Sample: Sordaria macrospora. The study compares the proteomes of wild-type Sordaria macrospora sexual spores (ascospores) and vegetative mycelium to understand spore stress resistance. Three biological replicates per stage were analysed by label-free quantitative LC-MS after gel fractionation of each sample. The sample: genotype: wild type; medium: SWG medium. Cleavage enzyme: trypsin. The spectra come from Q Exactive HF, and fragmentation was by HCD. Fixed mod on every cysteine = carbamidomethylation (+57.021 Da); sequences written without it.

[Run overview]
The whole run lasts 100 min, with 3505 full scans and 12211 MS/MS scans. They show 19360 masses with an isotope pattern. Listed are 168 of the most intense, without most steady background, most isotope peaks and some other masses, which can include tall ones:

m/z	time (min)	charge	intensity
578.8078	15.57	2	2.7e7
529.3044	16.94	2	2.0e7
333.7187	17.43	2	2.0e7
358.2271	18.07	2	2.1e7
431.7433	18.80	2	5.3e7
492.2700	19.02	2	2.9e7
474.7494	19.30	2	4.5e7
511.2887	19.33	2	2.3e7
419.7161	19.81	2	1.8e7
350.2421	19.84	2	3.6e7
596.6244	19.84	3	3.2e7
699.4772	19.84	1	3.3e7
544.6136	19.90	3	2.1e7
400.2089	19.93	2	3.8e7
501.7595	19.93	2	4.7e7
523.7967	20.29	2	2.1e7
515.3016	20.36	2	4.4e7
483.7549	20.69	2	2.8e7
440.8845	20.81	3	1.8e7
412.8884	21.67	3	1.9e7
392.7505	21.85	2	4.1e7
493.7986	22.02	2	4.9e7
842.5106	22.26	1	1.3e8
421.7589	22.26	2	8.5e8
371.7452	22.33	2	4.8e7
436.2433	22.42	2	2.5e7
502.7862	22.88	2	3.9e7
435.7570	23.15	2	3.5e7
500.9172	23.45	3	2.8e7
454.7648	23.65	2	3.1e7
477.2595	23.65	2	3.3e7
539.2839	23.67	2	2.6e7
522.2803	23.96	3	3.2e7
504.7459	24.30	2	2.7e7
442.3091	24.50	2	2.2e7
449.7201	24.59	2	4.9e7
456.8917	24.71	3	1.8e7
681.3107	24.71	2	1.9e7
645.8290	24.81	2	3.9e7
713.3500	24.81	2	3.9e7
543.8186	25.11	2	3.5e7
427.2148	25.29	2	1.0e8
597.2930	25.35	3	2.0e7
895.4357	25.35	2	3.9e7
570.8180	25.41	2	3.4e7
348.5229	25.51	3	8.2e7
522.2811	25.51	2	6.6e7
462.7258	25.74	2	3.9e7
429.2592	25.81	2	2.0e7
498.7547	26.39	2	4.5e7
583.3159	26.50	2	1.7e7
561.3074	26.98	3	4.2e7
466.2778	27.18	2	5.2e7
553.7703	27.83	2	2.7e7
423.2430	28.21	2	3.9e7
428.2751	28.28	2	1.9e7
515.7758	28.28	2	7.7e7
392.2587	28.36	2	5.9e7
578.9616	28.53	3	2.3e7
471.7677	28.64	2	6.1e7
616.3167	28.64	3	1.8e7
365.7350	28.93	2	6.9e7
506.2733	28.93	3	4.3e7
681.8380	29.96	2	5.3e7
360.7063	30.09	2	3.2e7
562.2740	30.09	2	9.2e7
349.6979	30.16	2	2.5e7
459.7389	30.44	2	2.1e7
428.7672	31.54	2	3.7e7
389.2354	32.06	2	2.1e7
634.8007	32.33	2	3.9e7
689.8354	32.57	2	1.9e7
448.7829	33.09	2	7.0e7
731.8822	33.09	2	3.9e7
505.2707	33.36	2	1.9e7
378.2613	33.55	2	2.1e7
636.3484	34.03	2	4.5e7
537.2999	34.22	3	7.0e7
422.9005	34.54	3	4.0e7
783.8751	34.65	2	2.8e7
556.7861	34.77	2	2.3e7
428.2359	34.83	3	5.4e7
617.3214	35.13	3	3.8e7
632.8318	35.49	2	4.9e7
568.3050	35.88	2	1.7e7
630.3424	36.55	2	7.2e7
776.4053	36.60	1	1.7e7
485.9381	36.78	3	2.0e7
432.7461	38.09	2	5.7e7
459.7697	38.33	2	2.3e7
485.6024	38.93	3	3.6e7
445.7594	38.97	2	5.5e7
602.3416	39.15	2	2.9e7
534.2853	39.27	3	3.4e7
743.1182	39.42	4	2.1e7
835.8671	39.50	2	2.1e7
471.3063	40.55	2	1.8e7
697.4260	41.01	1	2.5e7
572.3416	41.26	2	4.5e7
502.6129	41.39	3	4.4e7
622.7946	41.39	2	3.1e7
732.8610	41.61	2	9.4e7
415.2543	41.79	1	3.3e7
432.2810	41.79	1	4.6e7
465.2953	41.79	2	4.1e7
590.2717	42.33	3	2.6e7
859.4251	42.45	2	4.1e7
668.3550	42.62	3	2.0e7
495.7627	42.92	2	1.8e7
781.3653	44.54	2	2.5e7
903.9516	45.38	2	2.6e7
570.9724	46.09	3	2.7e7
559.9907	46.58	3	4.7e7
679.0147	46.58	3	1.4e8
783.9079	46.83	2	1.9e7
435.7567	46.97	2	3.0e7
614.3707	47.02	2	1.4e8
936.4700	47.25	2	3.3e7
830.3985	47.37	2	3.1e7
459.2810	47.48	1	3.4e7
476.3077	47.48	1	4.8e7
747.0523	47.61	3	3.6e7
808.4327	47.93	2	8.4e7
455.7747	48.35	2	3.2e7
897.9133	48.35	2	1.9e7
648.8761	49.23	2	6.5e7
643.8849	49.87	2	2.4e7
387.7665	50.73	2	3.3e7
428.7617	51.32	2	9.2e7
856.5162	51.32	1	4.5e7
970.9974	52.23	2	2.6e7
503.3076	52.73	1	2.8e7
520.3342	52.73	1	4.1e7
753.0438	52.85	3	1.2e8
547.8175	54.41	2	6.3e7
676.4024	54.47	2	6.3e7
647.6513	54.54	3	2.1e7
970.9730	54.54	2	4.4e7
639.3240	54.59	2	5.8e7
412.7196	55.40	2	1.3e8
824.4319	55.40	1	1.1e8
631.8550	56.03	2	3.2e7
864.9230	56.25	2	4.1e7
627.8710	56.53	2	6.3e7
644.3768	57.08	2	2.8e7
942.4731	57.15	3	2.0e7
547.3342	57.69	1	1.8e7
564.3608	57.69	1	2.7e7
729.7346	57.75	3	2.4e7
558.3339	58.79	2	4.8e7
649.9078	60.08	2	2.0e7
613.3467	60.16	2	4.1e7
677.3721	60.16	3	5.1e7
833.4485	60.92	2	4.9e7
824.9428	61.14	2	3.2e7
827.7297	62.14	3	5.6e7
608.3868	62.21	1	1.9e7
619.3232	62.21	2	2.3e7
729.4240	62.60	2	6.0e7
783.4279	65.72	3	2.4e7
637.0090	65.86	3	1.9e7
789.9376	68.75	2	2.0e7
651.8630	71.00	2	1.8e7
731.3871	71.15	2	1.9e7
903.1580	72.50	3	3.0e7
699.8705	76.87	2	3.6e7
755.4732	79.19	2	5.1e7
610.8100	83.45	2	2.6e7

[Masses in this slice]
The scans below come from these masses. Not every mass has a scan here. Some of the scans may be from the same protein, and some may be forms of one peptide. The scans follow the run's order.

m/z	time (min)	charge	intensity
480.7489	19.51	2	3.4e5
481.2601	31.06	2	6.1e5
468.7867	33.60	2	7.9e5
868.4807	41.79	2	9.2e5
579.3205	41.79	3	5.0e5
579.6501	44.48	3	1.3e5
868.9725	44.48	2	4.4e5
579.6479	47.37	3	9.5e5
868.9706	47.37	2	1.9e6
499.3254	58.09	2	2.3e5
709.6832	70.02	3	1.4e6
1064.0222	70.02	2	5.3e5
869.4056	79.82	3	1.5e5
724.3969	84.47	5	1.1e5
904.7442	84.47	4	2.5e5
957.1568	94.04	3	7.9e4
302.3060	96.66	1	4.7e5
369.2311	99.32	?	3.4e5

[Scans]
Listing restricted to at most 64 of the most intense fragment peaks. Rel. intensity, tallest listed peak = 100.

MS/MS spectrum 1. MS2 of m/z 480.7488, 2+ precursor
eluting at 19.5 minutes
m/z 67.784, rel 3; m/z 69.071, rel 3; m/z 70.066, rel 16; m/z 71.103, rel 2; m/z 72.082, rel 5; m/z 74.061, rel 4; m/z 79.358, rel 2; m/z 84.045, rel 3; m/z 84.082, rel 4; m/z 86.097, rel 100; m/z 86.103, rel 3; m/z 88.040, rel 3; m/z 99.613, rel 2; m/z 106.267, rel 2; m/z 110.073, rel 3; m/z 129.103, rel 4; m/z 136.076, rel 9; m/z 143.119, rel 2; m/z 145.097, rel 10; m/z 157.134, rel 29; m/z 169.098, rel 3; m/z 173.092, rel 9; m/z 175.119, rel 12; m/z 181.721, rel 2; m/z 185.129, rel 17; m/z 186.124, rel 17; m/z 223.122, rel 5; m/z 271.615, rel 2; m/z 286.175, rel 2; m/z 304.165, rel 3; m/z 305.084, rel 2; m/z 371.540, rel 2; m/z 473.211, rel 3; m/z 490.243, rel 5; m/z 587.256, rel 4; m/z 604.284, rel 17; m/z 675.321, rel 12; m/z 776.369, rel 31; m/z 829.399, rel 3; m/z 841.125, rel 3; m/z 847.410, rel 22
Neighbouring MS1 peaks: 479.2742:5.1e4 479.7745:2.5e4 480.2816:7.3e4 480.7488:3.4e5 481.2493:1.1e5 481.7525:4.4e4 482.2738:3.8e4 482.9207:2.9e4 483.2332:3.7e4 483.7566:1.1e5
First choice: IATANWER
Est. probability: 99%
From: Large ribosomal subunit protein uL29m (SMACR_01702, A0A8S9A6V5)
Peak annotations:
m/z 67.784, rel 3, ion ?; m/z 69.071, rel 3, ion ?; m/z 70.066, rel 16, ion ?; m/z 71.103, rel 2, ion ?; m/z 72.082, rel 5, ion ?; m/z 74.061, rel 4, ion imm(T); m/z 79.358, rel 2, ion ?; m/z 84.045, rel 3, ion imm(E-H2O); m/z 84.082, rel 4, ion ?; m/z 86.097, rel 100, ion imm(L/I); m/z 86.103, rel 3, ion ?; m/z 88.040, rel 3, ion ?; m/z 99.613, rel 2, ion ?; m/z 106.267, rel 2, ion ?; m/z 110.073, rel 3, ion ?; m/z 129.103, rel 4, ion ?; m/z 136.076, rel 9, ion ?; m/z 143.119, rel 2, ion ?; m/z 145.097, rel 10, ion AT-CO internal; m/z 157.134, rel 29, ion a2; m/z 169.098, rel 3, ion ?; m/z 173.092, rel 9, ion AT internal; m/z 175.119, rel 12, ion y1; m/z 181.721, rel 2, ion ?; m/z 185.129, rel 17, ion b2; m/z 186.124, rel 17, ion ?; m/z 223.122, rel 5, ion ?; m/z 271.615, rel 2, ion ?; m/z 286.175, rel 2, ion b3; m/z 304.165, rel 3, ion y2; m/z 305.084, rel 2, ion ?; m/z 371.540, rel 2, ion ?; m/z 473.211, rel 3, ion y3-NH3; m/z 490.243, rel 5, ion y3; m/z 587.256, rel 4, ion y4-NH3; m/z 604.284, rel 17, ion y4; m/z 675.321, rel 12, ion y5; m/z 776.369, rel 31, ion y6; m/z 829.399, rel 3, ion y7-H2O; m/z 841.125, rel 3, ion ?; m/z 847.410, rel 22, ion y7

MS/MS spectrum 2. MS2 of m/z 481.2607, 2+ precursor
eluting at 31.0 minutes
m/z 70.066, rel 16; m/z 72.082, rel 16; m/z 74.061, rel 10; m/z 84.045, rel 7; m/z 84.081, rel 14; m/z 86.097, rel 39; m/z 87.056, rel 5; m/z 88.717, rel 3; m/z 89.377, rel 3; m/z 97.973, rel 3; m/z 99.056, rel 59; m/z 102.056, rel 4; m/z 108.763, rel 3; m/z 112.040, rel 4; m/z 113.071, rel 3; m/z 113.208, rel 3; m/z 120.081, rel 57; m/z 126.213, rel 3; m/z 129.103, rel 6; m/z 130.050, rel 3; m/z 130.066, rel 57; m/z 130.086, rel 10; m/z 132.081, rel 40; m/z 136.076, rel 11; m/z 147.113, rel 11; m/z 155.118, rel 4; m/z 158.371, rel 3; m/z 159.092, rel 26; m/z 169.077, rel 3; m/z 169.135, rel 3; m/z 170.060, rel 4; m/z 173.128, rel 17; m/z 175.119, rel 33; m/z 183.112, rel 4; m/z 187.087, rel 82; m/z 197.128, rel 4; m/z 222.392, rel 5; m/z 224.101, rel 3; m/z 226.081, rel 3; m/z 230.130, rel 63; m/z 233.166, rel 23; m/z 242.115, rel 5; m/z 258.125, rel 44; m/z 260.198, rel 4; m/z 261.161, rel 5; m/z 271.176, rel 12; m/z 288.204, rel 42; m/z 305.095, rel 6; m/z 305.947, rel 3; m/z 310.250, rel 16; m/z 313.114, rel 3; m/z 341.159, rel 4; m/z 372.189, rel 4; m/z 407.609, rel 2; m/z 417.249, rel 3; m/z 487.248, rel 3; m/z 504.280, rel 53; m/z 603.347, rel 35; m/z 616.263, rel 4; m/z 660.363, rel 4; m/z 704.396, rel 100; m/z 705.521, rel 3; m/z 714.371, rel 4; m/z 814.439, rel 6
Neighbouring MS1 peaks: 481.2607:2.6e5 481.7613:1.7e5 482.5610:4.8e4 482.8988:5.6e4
First choice: AWTVSELR
Est. probability: 99%
From: Large ribosomal subunit protein uL29m (SMACR_01702, A0A8S9A6V5)
Peak annotations:
m/z 70.066, rel 16, ion ?; m/z 72.082, rel 16, ion imm(V); m/z 74.061, rel 10, ion imm(T); m/z 84.045, rel 7, ion imm(E-H2O); m/z 84.081, rel 14, ion ?; m/z 86.097, rel 39, ion imm(L/I); m/z 87.056, rel 5, ion ?; m/z 88.717, rel 3, ion ?; m/z 89.377, rel 3, ion ?; m/z 97.973, rel 3, ion ?; m/z 99.056, rel 59, ion ?; m/z 102.056, rel 4, ion imm(E); m/z 108.763, rel 3, ion ?; m/z 112.040, rel 4, ion ?; m/z 113.071, rel 3, ion ?; m/z 113.208, rel 3, ion ?; m/z 120.081, rel 57, ion ?; m/z 126.213, rel 3, ion ?; m/z 129.103, rel 6, ion ?; m/z 130.050, rel 3, ion ?; m/z 130.066, rel 57, ion ?; m/z 130.086, rel 10, ion ?; m/z 132.081, rel 40, ion ?; m/z 136.076, rel 11, ion ?; m/z 147.113, rel 11, ion ?; m/z 155.118, rel 4, ion ?; m/z 158.371, rel 3, ion ?; m/z 159.092, rel 26, ion imm(W); m/z 169.077, rel 3, ion ?; m/z 169.135, rel 3, ion ?; m/z 170.060, rel 4, ion ?; m/z 173.128, rel 17, ion ?; m/z 175.119, rel 33, ion y1; m/z 183.112, rel 4, ion ?; m/z 187.087, rel 82, ion ?; m/z 197.128, rel 4, ion ?; m/z 222.392, rel 5, ion ?; m/z 224.101, rel 3, ion ?; m/z 226.081, rel 3, ion ?; m/z 230.130, rel 63, ion a2; m/z 233.166, rel 23, ion ?; m/z 242.115, rel 5, ion ?; m/z 258.125, rel 44, ion b2; m/z 260.198, rel 4, ion ?; m/z 261.161, rel 5, ion ?; m/z 271.176, rel 12, ion y2-NH3; m/z 288.204, rel 42, ion y2; m/z 305.095, rel 6, ion ?; m/z 305.947, rel 3, ion ?; m/z 310.250, rel 16, ion ?; m/z 313.114, rel 3, ion ?; m/z 341.159, rel 4, ion b3-H2O; m/z 372.189, rel 4, ion ?; m/z 407.609, rel 2, ion ?; m/z 417.249, rel 3, ion y3; m/z 487.248, rel 3, ion y4-NH3; m/z 504.280, rel 53, ion y4; m/z 603.347, rel 35, ion y5; m/z 616.263, rel 4, ion ?; m/z 660.363, rel 4, ion ?; m/z 704.396, rel 100, ion y6; m/z 705.521, rel 3, ion ?; m/z 714.371, rel 4, ion ?; m/z 814.439, rel 6, ion ?

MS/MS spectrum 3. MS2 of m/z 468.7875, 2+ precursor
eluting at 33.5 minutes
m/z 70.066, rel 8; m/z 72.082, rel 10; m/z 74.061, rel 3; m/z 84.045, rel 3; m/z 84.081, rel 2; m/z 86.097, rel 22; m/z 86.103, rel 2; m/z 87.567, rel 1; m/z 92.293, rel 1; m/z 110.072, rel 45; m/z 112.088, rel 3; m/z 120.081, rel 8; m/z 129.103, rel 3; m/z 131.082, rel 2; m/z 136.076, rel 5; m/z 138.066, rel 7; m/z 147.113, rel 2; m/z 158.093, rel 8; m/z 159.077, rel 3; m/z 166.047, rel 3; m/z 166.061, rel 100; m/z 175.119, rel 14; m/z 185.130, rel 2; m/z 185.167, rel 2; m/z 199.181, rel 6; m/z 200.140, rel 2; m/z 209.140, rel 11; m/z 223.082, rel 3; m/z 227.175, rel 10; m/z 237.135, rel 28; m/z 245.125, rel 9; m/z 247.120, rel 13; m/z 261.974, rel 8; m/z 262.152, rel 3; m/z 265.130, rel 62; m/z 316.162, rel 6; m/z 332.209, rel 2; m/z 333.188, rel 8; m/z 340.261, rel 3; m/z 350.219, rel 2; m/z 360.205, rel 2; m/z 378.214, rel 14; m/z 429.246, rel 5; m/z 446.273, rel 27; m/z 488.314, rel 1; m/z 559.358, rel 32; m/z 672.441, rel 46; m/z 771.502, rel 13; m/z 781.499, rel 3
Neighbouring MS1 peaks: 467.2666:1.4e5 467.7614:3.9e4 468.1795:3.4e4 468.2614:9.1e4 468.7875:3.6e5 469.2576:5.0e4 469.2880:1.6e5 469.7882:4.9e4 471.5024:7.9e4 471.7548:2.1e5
First choice: (fo)-HVLILASR
Est. probability: 90%
From: 40S ribosomal protein S7 (SMACR_06672, A0A8S8ZP33)
Peak annotations:
m/z 70.066, rel 8, ion ?; m/z 72.082, rel 10, ion imm(V); m/z 74.061, rel 3, ion ?; m/z 84.045, rel 3, ion ?; m/z 84.081, rel 2, ion ?; m/z 86.097, rel 22, ion imm(L/I); m/z 86.103, rel 2, ion ?; m/z 87.567, rel 1, ion ?; m/z 92.293, rel 1, ion ?; m/z 110.072, rel 45, ion imm(H); m/z 112.088, rel 3, ion imm(R-NH3); m/z 120.081, rel 8, ion ?; m/z 129.103, rel 3, ion ?; m/z 131.082, rel 2, ion AS-CO internal; m/z 136.076, rel 5, ion ?; m/z 138.066, rel 7, ion a1; m/z 147.113, rel 2, ion ?; m/z 158.093, rel 8, ion y1-NH3; m/z 159.077, rel 3, ion AS internal; m/z 166.047, rel 3, ion ?; m/z 166.061, rel 100, ion b1; m/z 175.119, rel 14, ion y1; m/z 185.130, rel 2, ion LA internal; m/z 185.167, rel 2, ion ?; m/z 199.181, rel 6, ion LI-CO internal; m/z 200.140, rel 2, ion ?; m/z 209.140, rel 11, ion ?; m/z 223.082, rel 3, ion ?; m/z 227.175, rel 10, ion LI internal; m/z 237.135, rel 28, ion a2; m/z 245.125, rel 9, ion y2-NH3; m/z 247.120, rel 13, ion b2-H2O; m/z 261.974, rel 8, ion ?; m/z 262.152, rel 3, ion y2; m/z 265.130, rel 62, ion b2; m/z 316.162, rel 6, ion y3-NH3; m/z 332.209, rel 2, ion ?; m/z 333.188, rel 8, ion y3; m/z 340.261, rel 3, ion LIL internal; m/z 350.219, rel 2, ion a3; m/z 360.205, rel 2, ion b3-H2O; m/z 378.214, rel 14, ion b3; m/z 429.246, rel 5, ion y4-NH3; m/z 446.273, rel 27, ion y4; m/z 488.314, rel 1, ion ?; m/z 559.358, rel 32, ion y5; m/z 672.441, rel 46, ion y6; m/z 771.502, rel 13, ion ?; m/z 781.499, rel 3, ion ?

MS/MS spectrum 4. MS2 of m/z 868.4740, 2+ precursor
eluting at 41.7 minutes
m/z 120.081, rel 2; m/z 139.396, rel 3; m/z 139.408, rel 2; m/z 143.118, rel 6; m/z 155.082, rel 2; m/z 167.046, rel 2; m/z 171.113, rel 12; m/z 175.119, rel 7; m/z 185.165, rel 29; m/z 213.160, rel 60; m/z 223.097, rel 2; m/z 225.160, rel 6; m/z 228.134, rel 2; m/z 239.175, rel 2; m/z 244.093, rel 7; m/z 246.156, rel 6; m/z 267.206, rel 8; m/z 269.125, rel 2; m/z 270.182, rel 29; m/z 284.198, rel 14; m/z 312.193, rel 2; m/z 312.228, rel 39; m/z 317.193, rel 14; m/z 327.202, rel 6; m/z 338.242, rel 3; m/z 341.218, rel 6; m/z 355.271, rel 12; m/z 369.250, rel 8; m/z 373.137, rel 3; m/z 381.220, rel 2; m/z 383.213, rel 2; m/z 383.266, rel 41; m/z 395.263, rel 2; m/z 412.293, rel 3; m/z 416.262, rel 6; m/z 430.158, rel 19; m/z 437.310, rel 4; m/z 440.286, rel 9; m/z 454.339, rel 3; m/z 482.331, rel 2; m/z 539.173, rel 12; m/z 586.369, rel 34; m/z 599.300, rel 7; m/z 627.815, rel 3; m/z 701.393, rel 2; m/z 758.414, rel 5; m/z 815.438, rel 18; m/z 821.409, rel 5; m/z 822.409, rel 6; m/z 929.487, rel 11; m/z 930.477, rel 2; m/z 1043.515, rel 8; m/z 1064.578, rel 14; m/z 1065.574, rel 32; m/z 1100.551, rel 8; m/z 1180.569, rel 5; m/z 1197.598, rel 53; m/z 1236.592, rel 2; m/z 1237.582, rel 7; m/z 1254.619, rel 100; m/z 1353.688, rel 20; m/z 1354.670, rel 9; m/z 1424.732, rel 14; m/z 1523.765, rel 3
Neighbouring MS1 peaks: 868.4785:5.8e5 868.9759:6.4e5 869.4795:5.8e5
First choice: VLVAVGPGNNGGDGLVAAR
Est. probability: 99%
From: NAD(P)H-hydrate epimerase (SMACR_08493, A0A8S8ZNB9)
Peak annotations:
m/z 120.081, rel 2, ion ?; m/z 139.396, rel 3, ion ?; m/z 139.408, rel 2, ion ?; m/z 143.118, rel 6, ion VA-CO internal; m/z 155.082, rel 2, ion GP internal; m/z 167.046, rel 2, ion ?; m/z 171.113, rel 12, ion VA internal; m/z 175.119, rel 7, ion y1; m/z 185.165, rel 29, ion a2; m/z 213.160, rel 60, ion b2; m/z 223.097, rel 2, ion ?; m/z 225.160, rel 6, ion ?; m/z 228.134, rel 2, ion AVG internal; m/z 239.175, rel 2, ion ?; m/z 244.093, rel 7, ion ?; m/z 246.156, rel 6, ion y2; m/z 267.206, rel 8, ion ?; m/z 269.125, rel 2, ion PGN internal; m/z 270.182, rel 29, ion VAV internal; m/z 284.198, rel 14, ion LVA internal; m/z 312.193, rel 2, ion ?; m/z 312.228, rel 39, ion b3; m/z 317.193, rel 14, ion y3; m/z 327.202, rel 6, ion VAVG internal; m/z 338.242, rel 3, ion ?; m/z 341.218, rel 6, ion GLVA internal; m/z 355.271, rel 12, ion a4; m/z 369.250, rel 8, ion ?; m/z 373.137, rel 3, ion ?; m/z 381.220, rel 2, ion ?; m/z 383.213, rel 2, ion ?; m/z 383.266, rel 41, ion b4; m/z 395.263, rel 2, ion ?; m/z 412.293, rel 3, ion ?; m/z 416.262, rel 6, ion y4; m/z 430.158, rel 19, ion ?; m/z 437.310, rel 4, ion ?; m/z 440.286, rel 9, ion ?; m/z 454.339, rel 3, ion a5; m/z 482.331, rel 2, ion b5; m/z 539.173, rel 12, ion ?; m/z 586.369, rel 34, ion y6; m/z 599.300, rel 7, ion y13++; m/z 627.815, rel 3, ion y14++; m/z 701.393, rel 2, ion y7; m/z 758.414, rel 5, ion y8; m/z 815.438, rel 18, ion y9; m/z 821.409, rel 5, ion ?; m/z 822.409, rel 6, ion ?; m/z 929.487, rel 11, ion y10; m/z 930.477, rel 2, ion ?; m/z 1043.515, rel 8, ion y11; m/z 1064.578, rel 14, ion ?; m/z 1065.574, rel 32, ion ?; m/z 1100.551, rel 8, ion y12; m/z 1180.569, rel 5, ion y13-NH3; m/z 1197.598, rel 53, ion y13; m/z 1236.592, rel 2, ion ?; m/z 1237.582, rel 7, ion y14-NH3; m/z 1254.619, rel 100, ion y14; m/z 1353.688, rel 20, ion y15; m/z 1354.670, rel 9, ion ?; m/z 1424.732, rel 14, ion y16; m/z 1523.765, rel 3, ion ?

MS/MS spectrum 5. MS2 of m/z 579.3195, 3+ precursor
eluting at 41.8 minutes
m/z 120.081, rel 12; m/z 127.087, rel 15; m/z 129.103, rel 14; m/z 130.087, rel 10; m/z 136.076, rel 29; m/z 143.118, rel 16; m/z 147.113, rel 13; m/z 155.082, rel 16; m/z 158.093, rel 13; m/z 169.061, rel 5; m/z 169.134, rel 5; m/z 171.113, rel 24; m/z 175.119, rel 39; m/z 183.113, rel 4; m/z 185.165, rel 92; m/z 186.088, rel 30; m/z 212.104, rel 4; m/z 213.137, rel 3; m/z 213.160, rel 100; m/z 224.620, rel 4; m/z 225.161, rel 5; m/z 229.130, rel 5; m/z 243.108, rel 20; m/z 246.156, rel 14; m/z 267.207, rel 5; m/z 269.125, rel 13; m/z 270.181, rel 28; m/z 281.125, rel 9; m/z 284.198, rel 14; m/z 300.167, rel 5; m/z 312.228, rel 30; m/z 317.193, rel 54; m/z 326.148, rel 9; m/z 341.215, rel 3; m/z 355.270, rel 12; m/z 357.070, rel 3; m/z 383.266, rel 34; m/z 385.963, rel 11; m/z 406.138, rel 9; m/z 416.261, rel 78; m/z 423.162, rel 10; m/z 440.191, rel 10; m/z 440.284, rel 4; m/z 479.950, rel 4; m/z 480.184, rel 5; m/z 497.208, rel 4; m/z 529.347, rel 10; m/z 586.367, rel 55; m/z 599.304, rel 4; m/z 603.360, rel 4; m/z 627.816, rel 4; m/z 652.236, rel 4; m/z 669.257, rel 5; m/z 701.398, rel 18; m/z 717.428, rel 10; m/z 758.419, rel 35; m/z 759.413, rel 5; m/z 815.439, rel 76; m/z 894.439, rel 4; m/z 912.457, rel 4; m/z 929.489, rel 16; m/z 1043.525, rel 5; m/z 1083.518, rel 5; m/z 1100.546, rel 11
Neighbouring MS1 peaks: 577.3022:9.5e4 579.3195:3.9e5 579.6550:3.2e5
The same neutral mass as scan 4, in a different charge state and at about the same time. The peaks in common include that scan's y7, y8, y9, y10, y11, y12, y13++ and y14++.
First choice: VLVAVGPGNNGGDGLVAAR
Est. probability: 99%
From: NAD(P)H-hydrate epimerase (SMACR_08493, A0A8S8ZNB9)
Peak annotations:
m/z 120.081, rel 12, ion ?; m/z 127.087, rel 15, ion GP-CO internal; m/z 129.103, rel 14, ion ?; m/z 130.087, rel 10, ion ?; m/z 136.076, rel 29, ion ?; m/z 143.118, rel 16, ion VA-CO internal; m/z 147.113, rel 13, ion ?; m/z 155.082, rel 16, ion GP internal; m/z 158.093, rel 13, ion y1-NH3; m/z 169.061, rel 5, ion ?; m/z 169.134, rel 5, ion ?; m/z 171.113, rel 24, ion VA internal; m/z 175.119, rel 39, ion y1; m/z 183.113, rel 4, ion ?; m/z 185.165, rel 92, ion a2; m/z 186.088, rel 30, ion ?; m/z 212.104, rel 4, ion GPG internal; m/z 213.137, rel 3, ion ?; m/z 213.160, rel 100, ion b2; m/z 224.620, rel 4, ion ?; m/z 225.161, rel 5, ion ?; m/z 229.130, rel 5, ion y2-NH3; m/z 243.108, rel 20, ion ?; m/z 246.156, rel 14, ion y2; m/z 267.207, rel 5, ion ?; m/z 269.125, rel 13, ion PGN internal; m/z 270.181, rel 28, ion VAV internal; m/z 281.125, rel 9, ion ?; m/z 284.198, rel 14, ion LVA internal; m/z 300.167, rel 5, ion y3-NH3; m/z 312.228, rel 30, ion b3; m/z 317.193, rel 54, ion y3; m/z 326.148, rel 9, ion GPGN internal; m/z 341.215, rel 3, ion ?; m/z 355.270, rel 12, ion a4; m/z 357.070, rel 3, ion ?; m/z 383.266, rel 34, ion b4; m/z 385.963, rel 11, ion ?; m/z 406.138, rel 9, ion ?; m/z 416.261, rel 78, ion y4; m/z 423.162, rel 10, ion ?; m/z 440.191, rel 10, ion PGNNG internal; m/z 440.284, rel 4, ion ?; m/z 479.950, rel 4, ion ?; m/z 480.184, rel 5, ion ?; m/z 497.208, rel 4, ion PGNNGG internal; m/z 529.347, rel 10, ion y5; m/z 586.367, rel 55, ion y6; m/z 599.304, rel 4, ion y13++; m/z 603.360, rel 4, ion ?; m/z 627.816, rel 4, ion y14++; m/z 652.236, rel 4, ion ?; m/z 669.257, rel 5, ion ?; m/z 701.398, rel 18, ion y7; m/z 717.428, rel 10, ion ?; m/z 758.419, rel 35, ion y8; m/z 759.413, rel 5, ion ?; m/z 815.439, rel 76, ion y9; m/z 894.439, rel 4, ion ?; m/z 912.457, rel 4, ion y10-NH3; m/z 929.489, rel 16, ion y10; m/z 1043.525, rel 5, ion y11; m/z 1083.518, rel 5, ion y12-NH3; m/z 1100.546, rel 11, ion y12

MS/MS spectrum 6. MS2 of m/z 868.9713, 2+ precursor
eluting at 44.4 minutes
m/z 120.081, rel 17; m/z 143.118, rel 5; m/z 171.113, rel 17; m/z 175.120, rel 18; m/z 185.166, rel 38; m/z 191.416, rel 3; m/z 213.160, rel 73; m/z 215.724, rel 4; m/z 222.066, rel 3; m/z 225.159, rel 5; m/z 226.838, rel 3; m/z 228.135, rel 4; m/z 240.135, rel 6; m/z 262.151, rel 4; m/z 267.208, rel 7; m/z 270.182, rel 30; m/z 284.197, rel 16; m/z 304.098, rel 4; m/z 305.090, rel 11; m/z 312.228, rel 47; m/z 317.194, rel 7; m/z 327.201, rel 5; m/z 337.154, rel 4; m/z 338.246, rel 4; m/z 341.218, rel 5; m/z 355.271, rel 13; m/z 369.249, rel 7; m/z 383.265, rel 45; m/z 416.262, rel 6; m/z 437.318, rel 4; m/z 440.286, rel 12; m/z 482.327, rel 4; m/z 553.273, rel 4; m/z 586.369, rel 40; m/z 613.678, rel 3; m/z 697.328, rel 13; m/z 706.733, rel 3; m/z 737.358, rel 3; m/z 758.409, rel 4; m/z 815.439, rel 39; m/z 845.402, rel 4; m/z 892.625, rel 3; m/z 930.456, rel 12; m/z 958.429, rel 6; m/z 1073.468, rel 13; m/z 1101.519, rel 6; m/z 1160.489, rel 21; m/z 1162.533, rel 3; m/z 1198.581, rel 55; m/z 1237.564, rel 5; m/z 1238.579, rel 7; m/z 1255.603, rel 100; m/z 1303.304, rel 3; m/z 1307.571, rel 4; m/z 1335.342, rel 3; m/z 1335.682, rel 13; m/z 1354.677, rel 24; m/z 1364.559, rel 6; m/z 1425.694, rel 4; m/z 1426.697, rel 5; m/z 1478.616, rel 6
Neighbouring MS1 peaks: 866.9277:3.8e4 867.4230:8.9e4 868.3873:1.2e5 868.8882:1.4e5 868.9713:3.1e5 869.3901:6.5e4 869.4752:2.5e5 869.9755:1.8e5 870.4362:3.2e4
Compared with scan 5, this peptide measures about 0.99 Da heavier. Recurring here: that scan's b3, b4, y1, y3, y4, y6, y8 and y9. Shifted by that mass: that scan's y12 to 1101.519.
First choice: VLVAVGPGNN(deam)GGDGLVAAR
Est. probability: 99%
From: NAD(P)H-hydrate epimerase (SMACR_08493, A0A8S8ZNB9)
Peak annotations:
m/z 120.081, rel 17, ion ?; m/z 143.118, rel 5, ion VA-CO internal; m/z 171.113, rel 17, ion VA internal; m/z 175.120, rel 18, ion y1; m/z 185.166, rel 38, ion a2; m/z 191.416, rel 3, ion ?; m/z 213.160, rel 73, ion b2; m/z 215.724, rel 4, ion ?; m/z 222.066, rel 3, ion ?; m/z 225.159, rel 5, ion ?; m/z 226.838, rel 3, ion ?; m/z 228.135, rel 4, ion AVG internal; m/z 240.135, rel 6, ion ?; m/z 262.151, rel 4, ion ?; m/z 267.208, rel 7, ion ?; m/z 270.182, rel 30, ion VAV internal; m/z 284.197, rel 16, ion LVA internal; m/z 304.098, rel 4, ion ?; m/z 305.090, rel 11, ion ?; m/z 312.228, rel 47, ion b3; m/z 317.194, rel 7, ion y3; m/z 327.201, rel 5, ion VAVG internal; m/z 337.154, rel 4, ion ?; m/z 338.246, rel 4, ion ?; m/z 341.218, rel 5, ion GLVA internal; m/z 355.271, rel 13, ion a4; m/z 369.249, rel 7, ion ?; m/z 383.265, rel 45, ion b4; m/z 416.262, rel 6, ion y4; m/z 437.318, rel 4, ion ?; m/z 440.286, rel 12, ion ?; m/z 482.327, rel 4, ion b5; m/z 553.273, rel 4, ion ?; m/z 586.369, rel 40, ion y6; m/z 613.678, rel 3, ion ?; m/z 697.328, rel 13, ion ?; m/z 706.733, rel 3, ion ?; m/z 737.358, rel 3, ion ?; m/z 758.409, rel 4, ion y8; m/z 815.439, rel 39, ion y9; m/z 845.402, rel 4, ion ?; m/z 892.625, rel 3, ion ?; m/z 930.456, rel 12, ion y10; m/z 958.429, rel 6, ion ?; m/z 1073.468, rel 13, ion ?; m/z 1101.519, rel 6, ion y12; m/z 1160.489, rel 21, ion ?; m/z 1162.533, rel 3, ion ?; m/z 1198.581, rel 55, ion y13; m/z 1237.564, rel 5, ion ?; m/z 1238.579, rel 7, ion y14-NH3; m/z 1255.603, rel 100, ion y14; m/z 1303.304, rel 3, ion ?; m/z 1307.571, rel 4, ion ?; m/z 1335.342, rel 3, ion ?; m/z 1335.682, rel 13, ion ?; m/z 1354.677, rel 24, ion y15; m/z 1364.559, rel 6, ion ?; m/z 1425.694, rel 4, ion y16; m/z 1426.697, rel 5, ion y16 isotope; m/z 1478.616, rel 6, ion ?

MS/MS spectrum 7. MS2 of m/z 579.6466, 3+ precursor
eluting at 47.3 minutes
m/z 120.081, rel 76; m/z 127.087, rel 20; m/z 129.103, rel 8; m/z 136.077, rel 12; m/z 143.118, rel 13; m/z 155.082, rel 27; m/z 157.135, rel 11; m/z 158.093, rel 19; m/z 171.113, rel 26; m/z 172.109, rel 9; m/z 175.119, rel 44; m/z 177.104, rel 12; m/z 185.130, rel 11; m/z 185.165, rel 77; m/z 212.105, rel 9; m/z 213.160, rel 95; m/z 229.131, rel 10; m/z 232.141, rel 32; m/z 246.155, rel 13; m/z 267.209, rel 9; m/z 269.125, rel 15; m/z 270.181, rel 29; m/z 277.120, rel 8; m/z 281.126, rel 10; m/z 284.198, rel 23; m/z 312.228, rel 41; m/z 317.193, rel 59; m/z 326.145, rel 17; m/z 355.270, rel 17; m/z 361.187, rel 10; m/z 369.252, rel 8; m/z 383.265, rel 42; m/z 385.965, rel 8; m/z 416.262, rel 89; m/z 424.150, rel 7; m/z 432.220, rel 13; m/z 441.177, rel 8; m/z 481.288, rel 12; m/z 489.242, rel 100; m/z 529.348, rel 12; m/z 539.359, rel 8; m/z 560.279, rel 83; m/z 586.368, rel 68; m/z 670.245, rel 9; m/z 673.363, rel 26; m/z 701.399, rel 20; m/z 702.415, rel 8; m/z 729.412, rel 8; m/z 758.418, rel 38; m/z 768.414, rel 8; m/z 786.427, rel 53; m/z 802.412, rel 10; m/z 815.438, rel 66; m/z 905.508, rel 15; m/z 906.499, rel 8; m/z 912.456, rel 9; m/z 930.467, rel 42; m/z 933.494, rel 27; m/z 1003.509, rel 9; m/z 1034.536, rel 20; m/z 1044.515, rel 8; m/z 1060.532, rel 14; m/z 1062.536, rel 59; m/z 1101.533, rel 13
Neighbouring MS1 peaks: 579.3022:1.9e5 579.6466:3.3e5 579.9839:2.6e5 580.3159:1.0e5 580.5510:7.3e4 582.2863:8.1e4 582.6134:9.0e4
Same neutral mass as scan 6, in a different charge state, but 3 min later. Recurring here: that scan's y1, y3, y4, y6, y8, y9, y10 and y12.
First choice: VLVAVGPGNN(deam)GGDGLVAAR
Est. probability: 95%
From: NAD(P)H-hydrate epimerase (SMACR_08493, A0A8S8ZNB9)
Peak annotations:
m/z 120.081, rel 76, ion ?; m/z 127.087, rel 20, ion GP-CO internal; m/z 129.103, rel 8, ion ?; m/z 136.077, rel 12, ion ?; m/z 143.118, rel 13, ion VA-CO internal; m/z 155.082, rel 27, ion GP internal; m/z 157.135, rel 11, ion ?; m/z 158.093, rel 19, ion y1-NH3; m/z 171.113, rel 26, ion VA internal; m/z 172.109, rel 9, ion ?; m/z 175.119, rel 44, ion y1; m/z 177.104, rel 12, ion ?; m/z 185.130, rel 11, ion ?; m/z 185.165, rel 77, ion a2; m/z 212.105, rel 9, ion GPG internal; m/z 213.160, rel 95, ion b2; m/z 229.131, rel 10, ion y2-NH3; m/z 232.141, rel 32, ion ?; m/z 246.155, rel 13, ion y2; m/z 267.209, rel 9, ion ?; m/z 269.125, rel 15, ion PGN internal; m/z 270.181, rel 29, ion VAV internal; m/z 277.120, rel 8, ion ?; m/z 281.126, rel 10, ion ?; m/z 284.198, rel 23, ion LVA internal; m/z 312.228, rel 41, ion b3; m/z 317.193, rel 59, ion y3; m/z 326.145, rel 17, ion GPGN internal; m/z 355.270, rel 17, ion a4; m/z 361.187, rel 10, ion ?; m/z 369.252, rel 8, ion ?; m/z 383.265, rel 42, ion b4; m/z 385.965, rel 8, ion ?; m/z 416.262, rel 89, ion y4; m/z 424.150, rel 7, ion ?; m/z 432.220, rel 13, ion ?; m/z 441.177, rel 8, ion PGNN(deam)G internal; m/z 481.288, rel 12, ion ?; m/z 489.242, rel 100, ion ?; m/z 529.348, rel 12, ion y5; m/z 539.359, rel 8, ion b6; m/z 560.279, rel 83, ion ?; m/z 586.368, rel 68, ion y6; m/z 670.245, rel 9, ion ?; m/z 673.363, rel 26, ion ?; m/z 701.399, rel 20, ion y7; m/z 702.415, rel 8, ion ?; m/z 729.412, rel 8, ion ?; m/z 758.418, rel 38, ion y8; m/z 768.414, rel 8, ion ?; m/z 786.427, rel 53, ion ?; m/z 802.412, rel 10, ion ?; m/z 815.438, rel 66, ion y9; m/z 905.508, rel 15, ion ?; m/z 906.499, rel 8, ion ?; m/z 912.456, rel 9, ion y10-H2O; m/z 930.467, rel 42, ion y10; m/z 933.494, rel 27, ion ?; m/z 1003.509, rel 9, ion ?; m/z 1034.536, rel 20, ion ?; m/z 1044.515, rel 8, ion y11; m/z 1060.532, rel 14, ion ?; m/z 1062.536, rel 59, ion ?; m/z 1101.533, rel 13, ion y12

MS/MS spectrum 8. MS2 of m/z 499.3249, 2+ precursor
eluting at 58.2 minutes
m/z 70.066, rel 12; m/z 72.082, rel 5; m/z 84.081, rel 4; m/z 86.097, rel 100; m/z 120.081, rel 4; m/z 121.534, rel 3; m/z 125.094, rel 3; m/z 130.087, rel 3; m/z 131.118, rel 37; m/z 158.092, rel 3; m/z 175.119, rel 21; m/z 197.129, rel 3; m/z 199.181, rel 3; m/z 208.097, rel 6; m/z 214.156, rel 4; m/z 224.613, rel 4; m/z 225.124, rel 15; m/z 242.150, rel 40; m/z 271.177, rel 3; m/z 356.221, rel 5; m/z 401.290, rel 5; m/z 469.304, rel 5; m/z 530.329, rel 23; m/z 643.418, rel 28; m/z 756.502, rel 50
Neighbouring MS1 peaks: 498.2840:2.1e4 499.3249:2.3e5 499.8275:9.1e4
First choice: LQLIELIR
Est. probability: 99%
From: CTLH domain-containing protein (SMACR_07179, A0A8S8ZS02)
Peak annotations:
m/z 70.066, rel 12, ion ?; m/z 72.082, rel 5, ion ?; m/z 84.081, rel 4, ion ?; m/z 86.097, rel 100, ion imm(L/I); m/z 120.081, rel 4, ion ?; m/z 121.534, rel 3, ion ?; m/z 125.094, rel 3, ion ?; m/z 130.087, rel 3, ion ?; m/z 131.118, rel 37, ion ?; m/z 158.092, rel 3, ion y1-NH3; m/z 175.119, rel 21, ion y1; m/z 197.129, rel 3, ion ?; m/z 199.181, rel 3, ion ?; m/z 208.097, rel 6, ion ?; m/z 214.156, rel 4, ion a2; m/z 224.613, rel 4, ion ?; m/z 225.124, rel 15, ion b2-NH3; m/z 242.150, rel 40, ion b2; m/z 271.177, rel 3, ion y2-NH3; m/z 356.221, rel 5, ion LIE internal; m/z 401.290, rel 5, ion y3; m/z 469.304, rel 5, ion LIEL internal; m/z 530.329, rel 23, ion y4; m/z 643.418, rel 28, ion y5; m/z 756.502, rel 50, ion y6

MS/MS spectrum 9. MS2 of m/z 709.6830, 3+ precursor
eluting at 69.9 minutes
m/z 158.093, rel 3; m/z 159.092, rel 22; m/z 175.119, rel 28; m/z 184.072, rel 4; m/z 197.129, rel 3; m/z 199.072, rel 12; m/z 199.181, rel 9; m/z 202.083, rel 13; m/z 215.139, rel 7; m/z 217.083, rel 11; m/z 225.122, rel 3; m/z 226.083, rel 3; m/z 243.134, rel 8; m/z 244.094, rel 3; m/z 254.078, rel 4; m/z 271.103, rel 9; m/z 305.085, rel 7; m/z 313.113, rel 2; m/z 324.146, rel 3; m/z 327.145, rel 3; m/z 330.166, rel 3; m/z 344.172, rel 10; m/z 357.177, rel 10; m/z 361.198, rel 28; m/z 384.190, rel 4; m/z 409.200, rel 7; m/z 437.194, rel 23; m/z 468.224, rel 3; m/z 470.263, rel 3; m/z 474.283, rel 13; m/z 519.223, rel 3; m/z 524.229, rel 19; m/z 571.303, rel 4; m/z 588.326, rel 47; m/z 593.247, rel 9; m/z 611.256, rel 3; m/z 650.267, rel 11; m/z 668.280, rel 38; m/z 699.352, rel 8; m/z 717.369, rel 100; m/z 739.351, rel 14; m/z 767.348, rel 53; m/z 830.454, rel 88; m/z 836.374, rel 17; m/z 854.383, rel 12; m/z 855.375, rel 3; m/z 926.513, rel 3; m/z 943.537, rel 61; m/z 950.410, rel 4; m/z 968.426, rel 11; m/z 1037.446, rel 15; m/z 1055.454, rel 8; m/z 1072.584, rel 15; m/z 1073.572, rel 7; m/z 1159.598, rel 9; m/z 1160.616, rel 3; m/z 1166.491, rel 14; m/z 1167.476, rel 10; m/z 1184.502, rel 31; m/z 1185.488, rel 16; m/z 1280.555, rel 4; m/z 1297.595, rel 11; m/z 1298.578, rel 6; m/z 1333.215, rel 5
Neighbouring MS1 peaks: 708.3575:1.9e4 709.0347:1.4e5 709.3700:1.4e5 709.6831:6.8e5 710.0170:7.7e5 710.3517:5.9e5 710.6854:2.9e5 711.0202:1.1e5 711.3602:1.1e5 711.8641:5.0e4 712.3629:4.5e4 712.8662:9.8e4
First choice: (ac)-AWHSSGVSNSELIENLWR
Est. probability: 99%
From: protein-L-isoaspartate(D-aspartate) O-methyltransferase (SMACR_07566, A0A8S8ZZR7)
Peak annotations:
m/z 158.093, rel 3, ion y1-NH3; m/z 159.092, rel 22, ion imm(W); m/z 175.119, rel 28, ion y1; m/z 184.072, rel 4, ion SN-H2O internal; m/z 197.129, rel 3, ion ?; m/z 199.072, rel 12, ion SE-H2O internal; m/z 199.181, rel 9, ion ?; m/z 202.083, rel 13, ion SN internal; m/z 215.139, rel 7, ion EL-CO internal; m/z 217.083, rel 11, ion SE internal; m/z 225.122, rel 3, ion EL-H2O internal; m/z 226.083, rel 3, ion EN-H2O internal; m/z 243.134, rel 8, ion EL internal; m/z 244.094, rel 3, ion EN internal; m/z 254.078, rel 4, ion ?; m/z 271.103, rel 9, ion ?; m/z 305.085, rel 7, ion ?; m/z 313.113, rel 2, ion ?; m/z 324.146, rel 3, ion WH internal; m/z 327.145, rel 3, ion ?; m/z 330.166, rel 3, ion SEL internal; m/z 344.172, rel 10, ion y2-NH3; m/z 357.177, rel 10, ion IEN internal; m/z 361.198, rel 28, ion y2; m/z 384.190, rel 4, ion ?; m/z 409.200, rel 7, ion a3; m/z 437.194, rel 23, ion b3; m/z 468.224, rel 3, ion ?; m/z 470.263, rel 3, ion LIEN internal; m/z 474.283, rel 13, ion y3; m/z 519.223, rel 3, ion b10-H2O++; m/z 524.229, rel 19, ion b4; m/z 571.303, rel 4, ion y4-NH3; m/z 588.326, rel 47, ion y4; m/z 593.247, rel 9, ion b5-H2O; m/z 611.256, rel 3, ion b5; m/z 650.267, rel 11, ion b6-H2O; m/z 668.280, rel 38, ion b6; m/z 699.352, rel 8, ion y5-H2O; m/z 717.369, rel 100, ion y5; m/z 739.351, rel 14, ion a7; m/z 767.348, rel 53, ion b7; m/z 830.454, rel 88, ion y6; m/z 836.374, rel 17, ion b8-H2O; m/z 854.383, rel 12, ion b8; m/z 855.375, rel 3, ion ?; m/z 926.513, rel 3, ion y7-NH3; m/z 943.537, rel 61, ion y7; m/z 950.410, rel 4, ion b9-H2O; m/z 968.426, rel 11, ion b9; m/z 1037.446, rel 15, ion b10-H2O; m/z 1055.454, rel 8, ion b10; m/z 1072.584, rel 15, ion y8; m/z 1073.572, rel 7, ion ?; m/z 1159.598, rel 9, ion ?; m/z 1160.616, rel 3, ion ?; m/z 1166.491, rel 14, ion b11-H2O; m/z 1167.476, rel 10, ion b11-NH3; m/z 1184.502, rel 31, ion b11; m/z 1185.488, rel 16, ion ?; m/z 1280.555, rel 4, ion b12-NH3; m/z 1297.595, rel 11, ion b12; m/z 1298.578, rel 6, ion ?; m/z 1333.215, rel 5, ion ?

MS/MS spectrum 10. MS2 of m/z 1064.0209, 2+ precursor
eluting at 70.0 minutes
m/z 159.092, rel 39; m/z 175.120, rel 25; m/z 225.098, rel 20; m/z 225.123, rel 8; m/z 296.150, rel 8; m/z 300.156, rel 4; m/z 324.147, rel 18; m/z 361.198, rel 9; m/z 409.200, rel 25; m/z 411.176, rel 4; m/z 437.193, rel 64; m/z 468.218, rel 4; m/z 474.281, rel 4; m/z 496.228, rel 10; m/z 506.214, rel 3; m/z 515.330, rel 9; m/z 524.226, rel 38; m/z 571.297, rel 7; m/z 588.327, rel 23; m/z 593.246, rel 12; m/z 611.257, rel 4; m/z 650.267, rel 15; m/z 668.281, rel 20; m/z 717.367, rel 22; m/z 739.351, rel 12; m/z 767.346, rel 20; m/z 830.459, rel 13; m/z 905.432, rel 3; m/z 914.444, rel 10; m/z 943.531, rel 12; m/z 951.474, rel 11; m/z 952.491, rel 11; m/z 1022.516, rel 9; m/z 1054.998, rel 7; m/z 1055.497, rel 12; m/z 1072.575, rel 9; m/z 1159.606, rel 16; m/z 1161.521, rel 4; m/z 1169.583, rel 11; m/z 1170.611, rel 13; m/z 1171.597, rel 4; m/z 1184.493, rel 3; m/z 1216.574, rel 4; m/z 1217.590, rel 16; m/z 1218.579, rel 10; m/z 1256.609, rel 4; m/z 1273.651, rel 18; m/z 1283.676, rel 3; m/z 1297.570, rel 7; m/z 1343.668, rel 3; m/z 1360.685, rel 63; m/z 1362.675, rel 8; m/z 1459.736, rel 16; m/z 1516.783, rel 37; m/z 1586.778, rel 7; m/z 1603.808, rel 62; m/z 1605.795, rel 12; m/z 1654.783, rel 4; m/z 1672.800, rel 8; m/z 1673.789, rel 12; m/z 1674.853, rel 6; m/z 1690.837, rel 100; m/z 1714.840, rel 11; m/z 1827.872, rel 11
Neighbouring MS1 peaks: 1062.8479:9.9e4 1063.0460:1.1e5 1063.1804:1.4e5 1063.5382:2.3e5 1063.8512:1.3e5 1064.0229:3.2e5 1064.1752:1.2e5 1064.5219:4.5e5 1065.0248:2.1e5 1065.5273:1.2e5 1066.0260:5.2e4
Same neutral mass as scan 9, at another charge and at about the same time. Recurring here: scan 9's y1, y2, y3, y4, y5, y6, y7 and y8.
First choice: (ac)-AWHSSGVSNSELIENLWR
Est. probability: 99%
From: protein-L-isoaspartate(D-aspartate) O-methyltransferase (SMACR_07566, A0A8S8ZZR7)
Peak annotations:
m/z 159.092, rel 39, ion imm(W); m/z 175.120, rel 25, ion y1; m/z 225.098, rel 20, ion HS internal; m/z 225.123, rel 8, ion ?; m/z 296.150, rel 8, ion WH-CO internal; m/z 300.156, rel 4, ion ?; m/z 324.147, rel 18, ion WH internal; m/z 361.198, rel 9, ion y2; m/z 409.200, rel 25, ion a3; m/z 411.176, rel 4, ion WHS internal; m/z 437.193, rel 64, ion b3; m/z 468.218, rel 4, ion ?; m/z 474.281, rel 4, ion y3; m/z 496.228, rel 10, ion a4; m/z 506.214, rel 3, ion b4-H2O; m/z 515.330, rel 9, ion ?; m/z 524.226, rel 38, ion b4; m/z 571.297, rel 7, ion y4-NH3; m/z 588.327, rel 23, ion y4; m/z 593.246, rel 12, ion b5-H2O; m/z 611.257, rel 4, ion b5; m/z 650.267, rel 15, ion b6-H2O; m/z 668.281, rel 20, ion b6; m/z 717.367, rel 22, ion y5; m/z 739.351, rel 12, ion a7; m/z 767.346, rel 20, ion b7; m/z 830.459, rel 13, ion y6; m/z 905.432, rel 3, ion y16-H2O++; m/z 914.444, rel 10, ion y16++; m/z 943.531, rel 12, ion y7; m/z 951.474, rel 11, ion ?; m/z 952.491, rel 11, ion ?; m/z 1022.516, rel 9, ion ?; m/z 1054.998, rel 7, ion p-H2O++; m/z 1055.497, rel 12, ion p-NH3++; m/z 1072.575, rel 9, ion y8; m/z 1159.606, rel 16, ion y9; m/z 1161.521, rel 4, ion ?; m/z 1169.583, rel 11, ion ?; m/z 1170.611, rel 13, ion ?; m/z 1171.597, rel 4, ion ?; m/z 1184.493, rel 3, ion b11; m/z 1216.574, rel 4, ion ?; m/z 1217.590, rel 16, ion ?; m/z 1218.579, rel 10, ion ?; m/z 1256.609, rel 4, ion y10-NH3; m/z 1273.651, rel 18, ion y10; m/z 1283.676, rel 3, ion ?; m/z 1297.570, rel 7, ion b12; m/z 1343.668, rel 3, ion y11-NH3; m/z 1360.685, rel 63, ion y11; m/z 1362.675, rel 8, ion ?; m/z 1459.736, rel 16, ion y12; m/z 1516.783, rel 37, ion y13; m/z 1586.778, rel 7, ion y14-NH3; m/z 1603.808, rel 62, ion y14; m/z 1605.795, rel 12, ion ?; m/z 1654.783, rel 4, ion ?; m/z 1672.800, rel 8, ion ?; m/z 1673.789, rel 12, ion y15-NH3; m/z 1674.853, rel 6, ion ?; m/z 1690.837, rel 100, ion y15; m/z 1714.840, rel 11, ion ?; m/z 1827.872, rel 11, ion y16

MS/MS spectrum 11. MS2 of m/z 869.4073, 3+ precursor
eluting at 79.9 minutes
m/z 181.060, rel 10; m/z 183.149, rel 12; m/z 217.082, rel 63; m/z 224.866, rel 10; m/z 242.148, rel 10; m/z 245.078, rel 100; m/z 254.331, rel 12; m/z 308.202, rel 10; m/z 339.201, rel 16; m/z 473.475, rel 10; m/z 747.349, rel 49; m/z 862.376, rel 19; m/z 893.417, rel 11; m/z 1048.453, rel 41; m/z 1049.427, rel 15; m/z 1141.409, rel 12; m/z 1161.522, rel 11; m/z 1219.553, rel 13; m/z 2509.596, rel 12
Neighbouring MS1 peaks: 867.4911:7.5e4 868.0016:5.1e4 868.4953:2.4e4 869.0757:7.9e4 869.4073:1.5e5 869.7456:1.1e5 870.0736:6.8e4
First choice: DELPPIQVDENHGLWDFFYDR with an M+1 precursor
Est. probability: 85%
Not ruled out: DELPPIQVDEN(deam)HGLWDFFYDR, 5%
From: Large ribosomal subunit protein uL29m (SMACR_01702, A0A8S9A6V5)
Peak annotations for the leading candidate:
m/z 181.060, rel 10, ion ?; m/z 183.149, rel 12, ion ?; m/z 217.082, rel 63, ion a2; m/z 224.866, rel 10, ion ?; m/z 242.148, rel 10, ion ?; m/z 245.078, rel 100, ion b2; m/z 254.331, rel 12, ion ?; m/z 308.202, rel 10, ion ?; m/z 339.201, rel 16, ion PIQ internal; m/z 473.475, rel 10, ion ?; m/z 747.349, rel 49, ion y5; m/z 862.376, rel 19, ion y6; m/z 893.417, rel 11, ion ?; m/z 1048.453, rel 41, ion y7; m/z 1049.427, rel 15, ion ?; m/z 1141.409, rel 12, ion ?; m/z 1161.522, rel 11, ion ?; m/z 1219.553, rel 13, ion ?; m/z 2509.596, rel 12, ion ?

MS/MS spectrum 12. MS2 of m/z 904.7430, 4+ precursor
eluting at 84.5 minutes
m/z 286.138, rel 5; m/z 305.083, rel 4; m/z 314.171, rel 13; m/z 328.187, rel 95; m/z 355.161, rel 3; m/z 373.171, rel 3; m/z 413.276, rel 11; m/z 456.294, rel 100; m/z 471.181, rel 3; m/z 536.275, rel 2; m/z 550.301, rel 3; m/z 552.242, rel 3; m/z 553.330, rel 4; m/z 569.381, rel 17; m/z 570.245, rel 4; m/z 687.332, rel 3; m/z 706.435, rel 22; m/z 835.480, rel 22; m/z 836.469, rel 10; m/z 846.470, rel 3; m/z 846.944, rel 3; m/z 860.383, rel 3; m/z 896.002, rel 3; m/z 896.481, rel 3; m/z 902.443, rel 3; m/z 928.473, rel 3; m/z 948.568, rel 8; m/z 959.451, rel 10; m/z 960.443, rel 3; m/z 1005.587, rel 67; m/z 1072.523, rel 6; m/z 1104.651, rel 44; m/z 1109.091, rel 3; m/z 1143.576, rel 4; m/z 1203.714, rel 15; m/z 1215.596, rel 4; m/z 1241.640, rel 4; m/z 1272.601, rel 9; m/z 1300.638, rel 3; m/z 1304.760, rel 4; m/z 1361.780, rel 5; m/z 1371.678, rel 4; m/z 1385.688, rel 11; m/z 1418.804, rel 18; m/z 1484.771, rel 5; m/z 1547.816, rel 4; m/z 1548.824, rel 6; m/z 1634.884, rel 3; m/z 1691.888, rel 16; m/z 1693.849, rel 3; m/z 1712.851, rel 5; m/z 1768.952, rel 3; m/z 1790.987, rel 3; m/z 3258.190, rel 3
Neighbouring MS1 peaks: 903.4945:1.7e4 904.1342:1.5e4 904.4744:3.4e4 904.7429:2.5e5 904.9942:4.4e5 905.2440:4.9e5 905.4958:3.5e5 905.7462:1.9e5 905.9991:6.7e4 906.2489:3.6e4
First choice: VLDIGSGSGYLTHVIAELVGSEGGTVVGLEHIPALR
Est. probability: 90%
From: protein-L-isoaspartate(D-aspartate) O-methyltransferase (SMACR_07566, A0A8S8ZZR7)
Peak annotations:
m/z 286.138, rel 5, ion DIG internal; m/z 305.083, rel 4, ion ?; m/z 314.171, rel 13, ion IAE internal; m/z 328.187, rel 95, ion b3; m/z 355.161, rel 3, ion ?; m/z 373.171, rel 3, ion DIGS internal; m/z 413.276, rel 11, ion ?; m/z 456.294, rel 100, ion y4; m/z 471.181, rel 3, ion ?; m/z 536.275, rel 2, ion ?; m/z 550.301, rel 3, ion ?; m/z 552.242, rel 3, ion ?; m/z 553.330, rel 4, ion ?; m/z 569.381, rel 17, ion y5; m/z 570.245, rel 4, ion ?; m/z 687.332, rel 3, ion ?; m/z 706.435, rel 22, ion y6; m/z 835.480, rel 22, ion y7; m/z 836.469, rel 10, ion ?; m/z 846.470, rel 3, ion y17++; m/z 846.944, rel 3, ion ?; m/z 860.383, rel 3, ion ?; m/z 896.002, rel 3, ion y18++; m/z 896.481, rel 3, ion ?; m/z 902.443, rel 3, ion ?; m/z 928.473, rel 3, ion ?; m/z 948.568, rel 8, ion y8; m/z 959.451, rel 10, ion ?; m/z 960.443, rel 3, ion ?; m/z 1005.587, rel 67, ion y9; m/z 1072.523, rel 6, ion ?; m/z 1104.651, rel 44, ion y10; m/z 1109.091, rel 3, ion ?; m/z 1143.576, rel 4, ion ?; m/z 1203.714, rel 15, ion y11; m/z 1215.596, rel 4, ion ?; m/z 1241.640, rel 4, ion ?; m/z 1272.601, rel 9, ion ?; m/z 1300.638, rel 3, ion b13; m/z 1304.760, rel 4, ion y12; m/z 1361.780, rel 5, ion y13; m/z 1371.678, rel 4, ion ?; m/z 1385.688, rel 11, ion ?; m/z 1418.804, rel 18, ion y14; m/z 1484.771, rel 5, ion ?; m/z 1547.816, rel 4, ion ?; m/z 1548.824, rel 6, ion ?; m/z 1634.884, rel 3, ion y16; m/z 1691.888, rel 16, ion y17; m/z 1693.849, rel 3, ion ?; m/z 1712.851, rel 5, ion ?; m/z 1768.952, rel 3, ion ?; m/z 1790.987, rel 3, ion y18; m/z 3258.190, rel 3, ion ?

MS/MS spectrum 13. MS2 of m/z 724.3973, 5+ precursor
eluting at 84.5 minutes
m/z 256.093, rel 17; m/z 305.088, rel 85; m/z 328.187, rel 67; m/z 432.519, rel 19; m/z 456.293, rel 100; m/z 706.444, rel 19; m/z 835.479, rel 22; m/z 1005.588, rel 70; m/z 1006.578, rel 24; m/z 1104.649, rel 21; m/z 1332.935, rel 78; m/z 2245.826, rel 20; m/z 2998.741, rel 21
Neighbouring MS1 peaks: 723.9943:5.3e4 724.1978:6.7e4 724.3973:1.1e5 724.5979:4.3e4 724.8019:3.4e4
First choice: VLDIGSGSGYLTHVIAELVGSEGGTVVGLEHIPALR with an M+2 precursor
Est. probability: 60%
From: protein-L-isoaspartate(D-aspartate) O-methyltransferase (SMACR_07566, A0A8S8ZZR7), if the peptide is right
Peak annotations:
m/z 256.093, rel 17, ion ?; m/z 305.088, rel 85, ion ?; m/z 328.187, rel 67, ion b3; m/z 432.519, rel 19, ion ?; m/z 456.293, rel 100, ion y4; m/z 706.444, rel 19, ion y6; m/z 835.479, rel 22, ion y7; m/z 1005.588, rel 70, ion y9; m/z 1006.578, rel 24, ion ?; m/z 1104.649, rel 21, ion y10; m/z 1332.935, rel 78, ion ?; m/z 2245.826, rel 20, ion ?; m/z 2998.741, rel 21, ion ?

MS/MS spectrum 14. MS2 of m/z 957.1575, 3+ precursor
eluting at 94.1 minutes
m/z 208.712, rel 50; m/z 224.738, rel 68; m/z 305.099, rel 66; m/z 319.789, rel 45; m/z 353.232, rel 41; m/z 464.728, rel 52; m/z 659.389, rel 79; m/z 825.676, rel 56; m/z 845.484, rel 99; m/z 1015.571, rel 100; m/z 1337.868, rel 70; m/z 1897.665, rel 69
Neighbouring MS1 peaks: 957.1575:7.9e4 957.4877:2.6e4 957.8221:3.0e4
First choice: ELMSTGAFSLDQLM(ox)ELAGLSVSQVVAR with an M+1 precursor
Est. probability: 35%
Not ruled out: ELM(ox)STGAFSLDQLMELAGLSVSQVVAR with an M+1 precursor, 25%
From: NAD(P)H-hydrate epimerase (SMACR_08493, A0A8S8ZNB9), if the peptide is right
Peak annotations for the leading candidate:
m/z 208.712, rel 50, ion ?; m/z 224.738, rel 68, ion ?; m/z 305.099, rel 66, ion ?; m/z 319.789, rel 45, ion ?; m/z 353.232, rel 41, ion ?; m/z 464.728, rel 52, ion ?; m/z 659.389, rel 79, ion y6; m/z 825.676, rel 56, ion ?; m/z 845.484, rel 99, ion y8; m/z 1015.571, rel 100, ion y10; m/z 1337.868, rel 70, ion ?; m/z 1897.665, rel 69, ion ?

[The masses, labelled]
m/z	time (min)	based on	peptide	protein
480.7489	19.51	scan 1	IATANWER	Large ribosomal subunit protein uL29m (A0A8S9A6V5)
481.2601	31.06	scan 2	AWTVSELR	Large ribosomal subunit protein uL29m (A0A8S9A6V5)
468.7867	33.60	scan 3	(fo)-HVLILASR	40S ribosomal protein S7 (A0A8S8ZP33)
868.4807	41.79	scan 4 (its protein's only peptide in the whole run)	VLVAVGPGNNGGDGLVAAR	NAD(P)H-hydrate epimerase (A0A8S8ZNB9) (rests on one peptide)
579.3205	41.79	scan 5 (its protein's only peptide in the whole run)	VLVAVGPGNNGGDGLVAAR	NAD(P)H-hydrate epimerase (A0A8S8ZNB9) (rests on one peptide)
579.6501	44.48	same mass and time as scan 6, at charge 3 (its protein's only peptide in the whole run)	VLVAVGPGNN(deam)GGDGLVAAR	NAD(P)H-hydrate epimerase (A0A8S8ZNB9) (rests on one peptide)
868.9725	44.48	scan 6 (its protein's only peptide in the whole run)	VLVAVGPGNN(deam)GGDGLVAAR	NAD(P)H-hydrate epimerase (A0A8S8ZNB9) (rests on one peptide)
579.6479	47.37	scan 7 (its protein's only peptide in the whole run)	VLVAVGPGNN(deam)GGDGLVAAR	NAD(P)H-hydrate epimerase (A0A8S8ZNB9) (rests on one peptide)
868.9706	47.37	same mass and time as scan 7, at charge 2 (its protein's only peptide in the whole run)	VLVAVGPGNN(deam)GGDGLVAAR	NAD(P)H-hydrate epimerase (A0A8S8ZNB9) (rests on one peptide)
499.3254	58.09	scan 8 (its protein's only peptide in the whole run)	LQLIELIR	CTLH domain-containing protein (A0A8S8ZS02) (rests on one peptide)
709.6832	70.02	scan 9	(ac)-AWHSSGVSNSELIENLWR	protein-L-isoaspartate(D-aspartate) O-methyltransferase (A0A8S8ZZR7)
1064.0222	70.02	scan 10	(ac)-AWHSSGVSNSELIENLWR	protein-L-isoaspartate(D-aspartate) O-methyltransferase (A0A8S8ZZR7)
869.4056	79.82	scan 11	DELPPIQVDENHGLWDFFYDR with an M+1 precursor	Large ribosomal subunit protein uL29m (A0A8S9A6V5)
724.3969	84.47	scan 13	VLDIGSGSGYLTHVIAELVGSEGGTVVGLEHIPALR with an M+2 precursor (uncertain)	protein-L-isoaspartate(D-aspartate) O-methyltransferase (A0A8S8ZZR7), if the peptide is right
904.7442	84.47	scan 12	VLDIGSGSGYLTHVIAELVGSEGGTVVGLEHIPALR	protein-L-isoaspartate(D-aspartate) O-methyltransferase (A0A8S8ZZR7)
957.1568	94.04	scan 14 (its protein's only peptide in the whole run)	ELMSTGAFSLDQLM(ox)ELAGLSVSQVVAR with an M+1 precursor (only a guess)	NAD(P)H-hydrate epimerase (A0A8S8ZNB9), if the peptide is right (rests on one peptide)
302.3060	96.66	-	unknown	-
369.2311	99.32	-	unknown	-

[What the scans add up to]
- Scans 1, 2 and 11: 3 peptides of Large ribosomal subunit protein uL29m (SMACR_01702, A0A8S9A6V5). These scans cover residues 89-109, 125-132 and 153-160 of its 267 residues.
- Scans 9, 10 and 12: 2 peptides of protein-L-isoaspartate(D-aspartate) O-methyltransferase (SMACR_07566, A0A8S8ZZR7). These scans cover residues 2-19 and 87-122 of its 168 residues. Scan 13 may belong here too.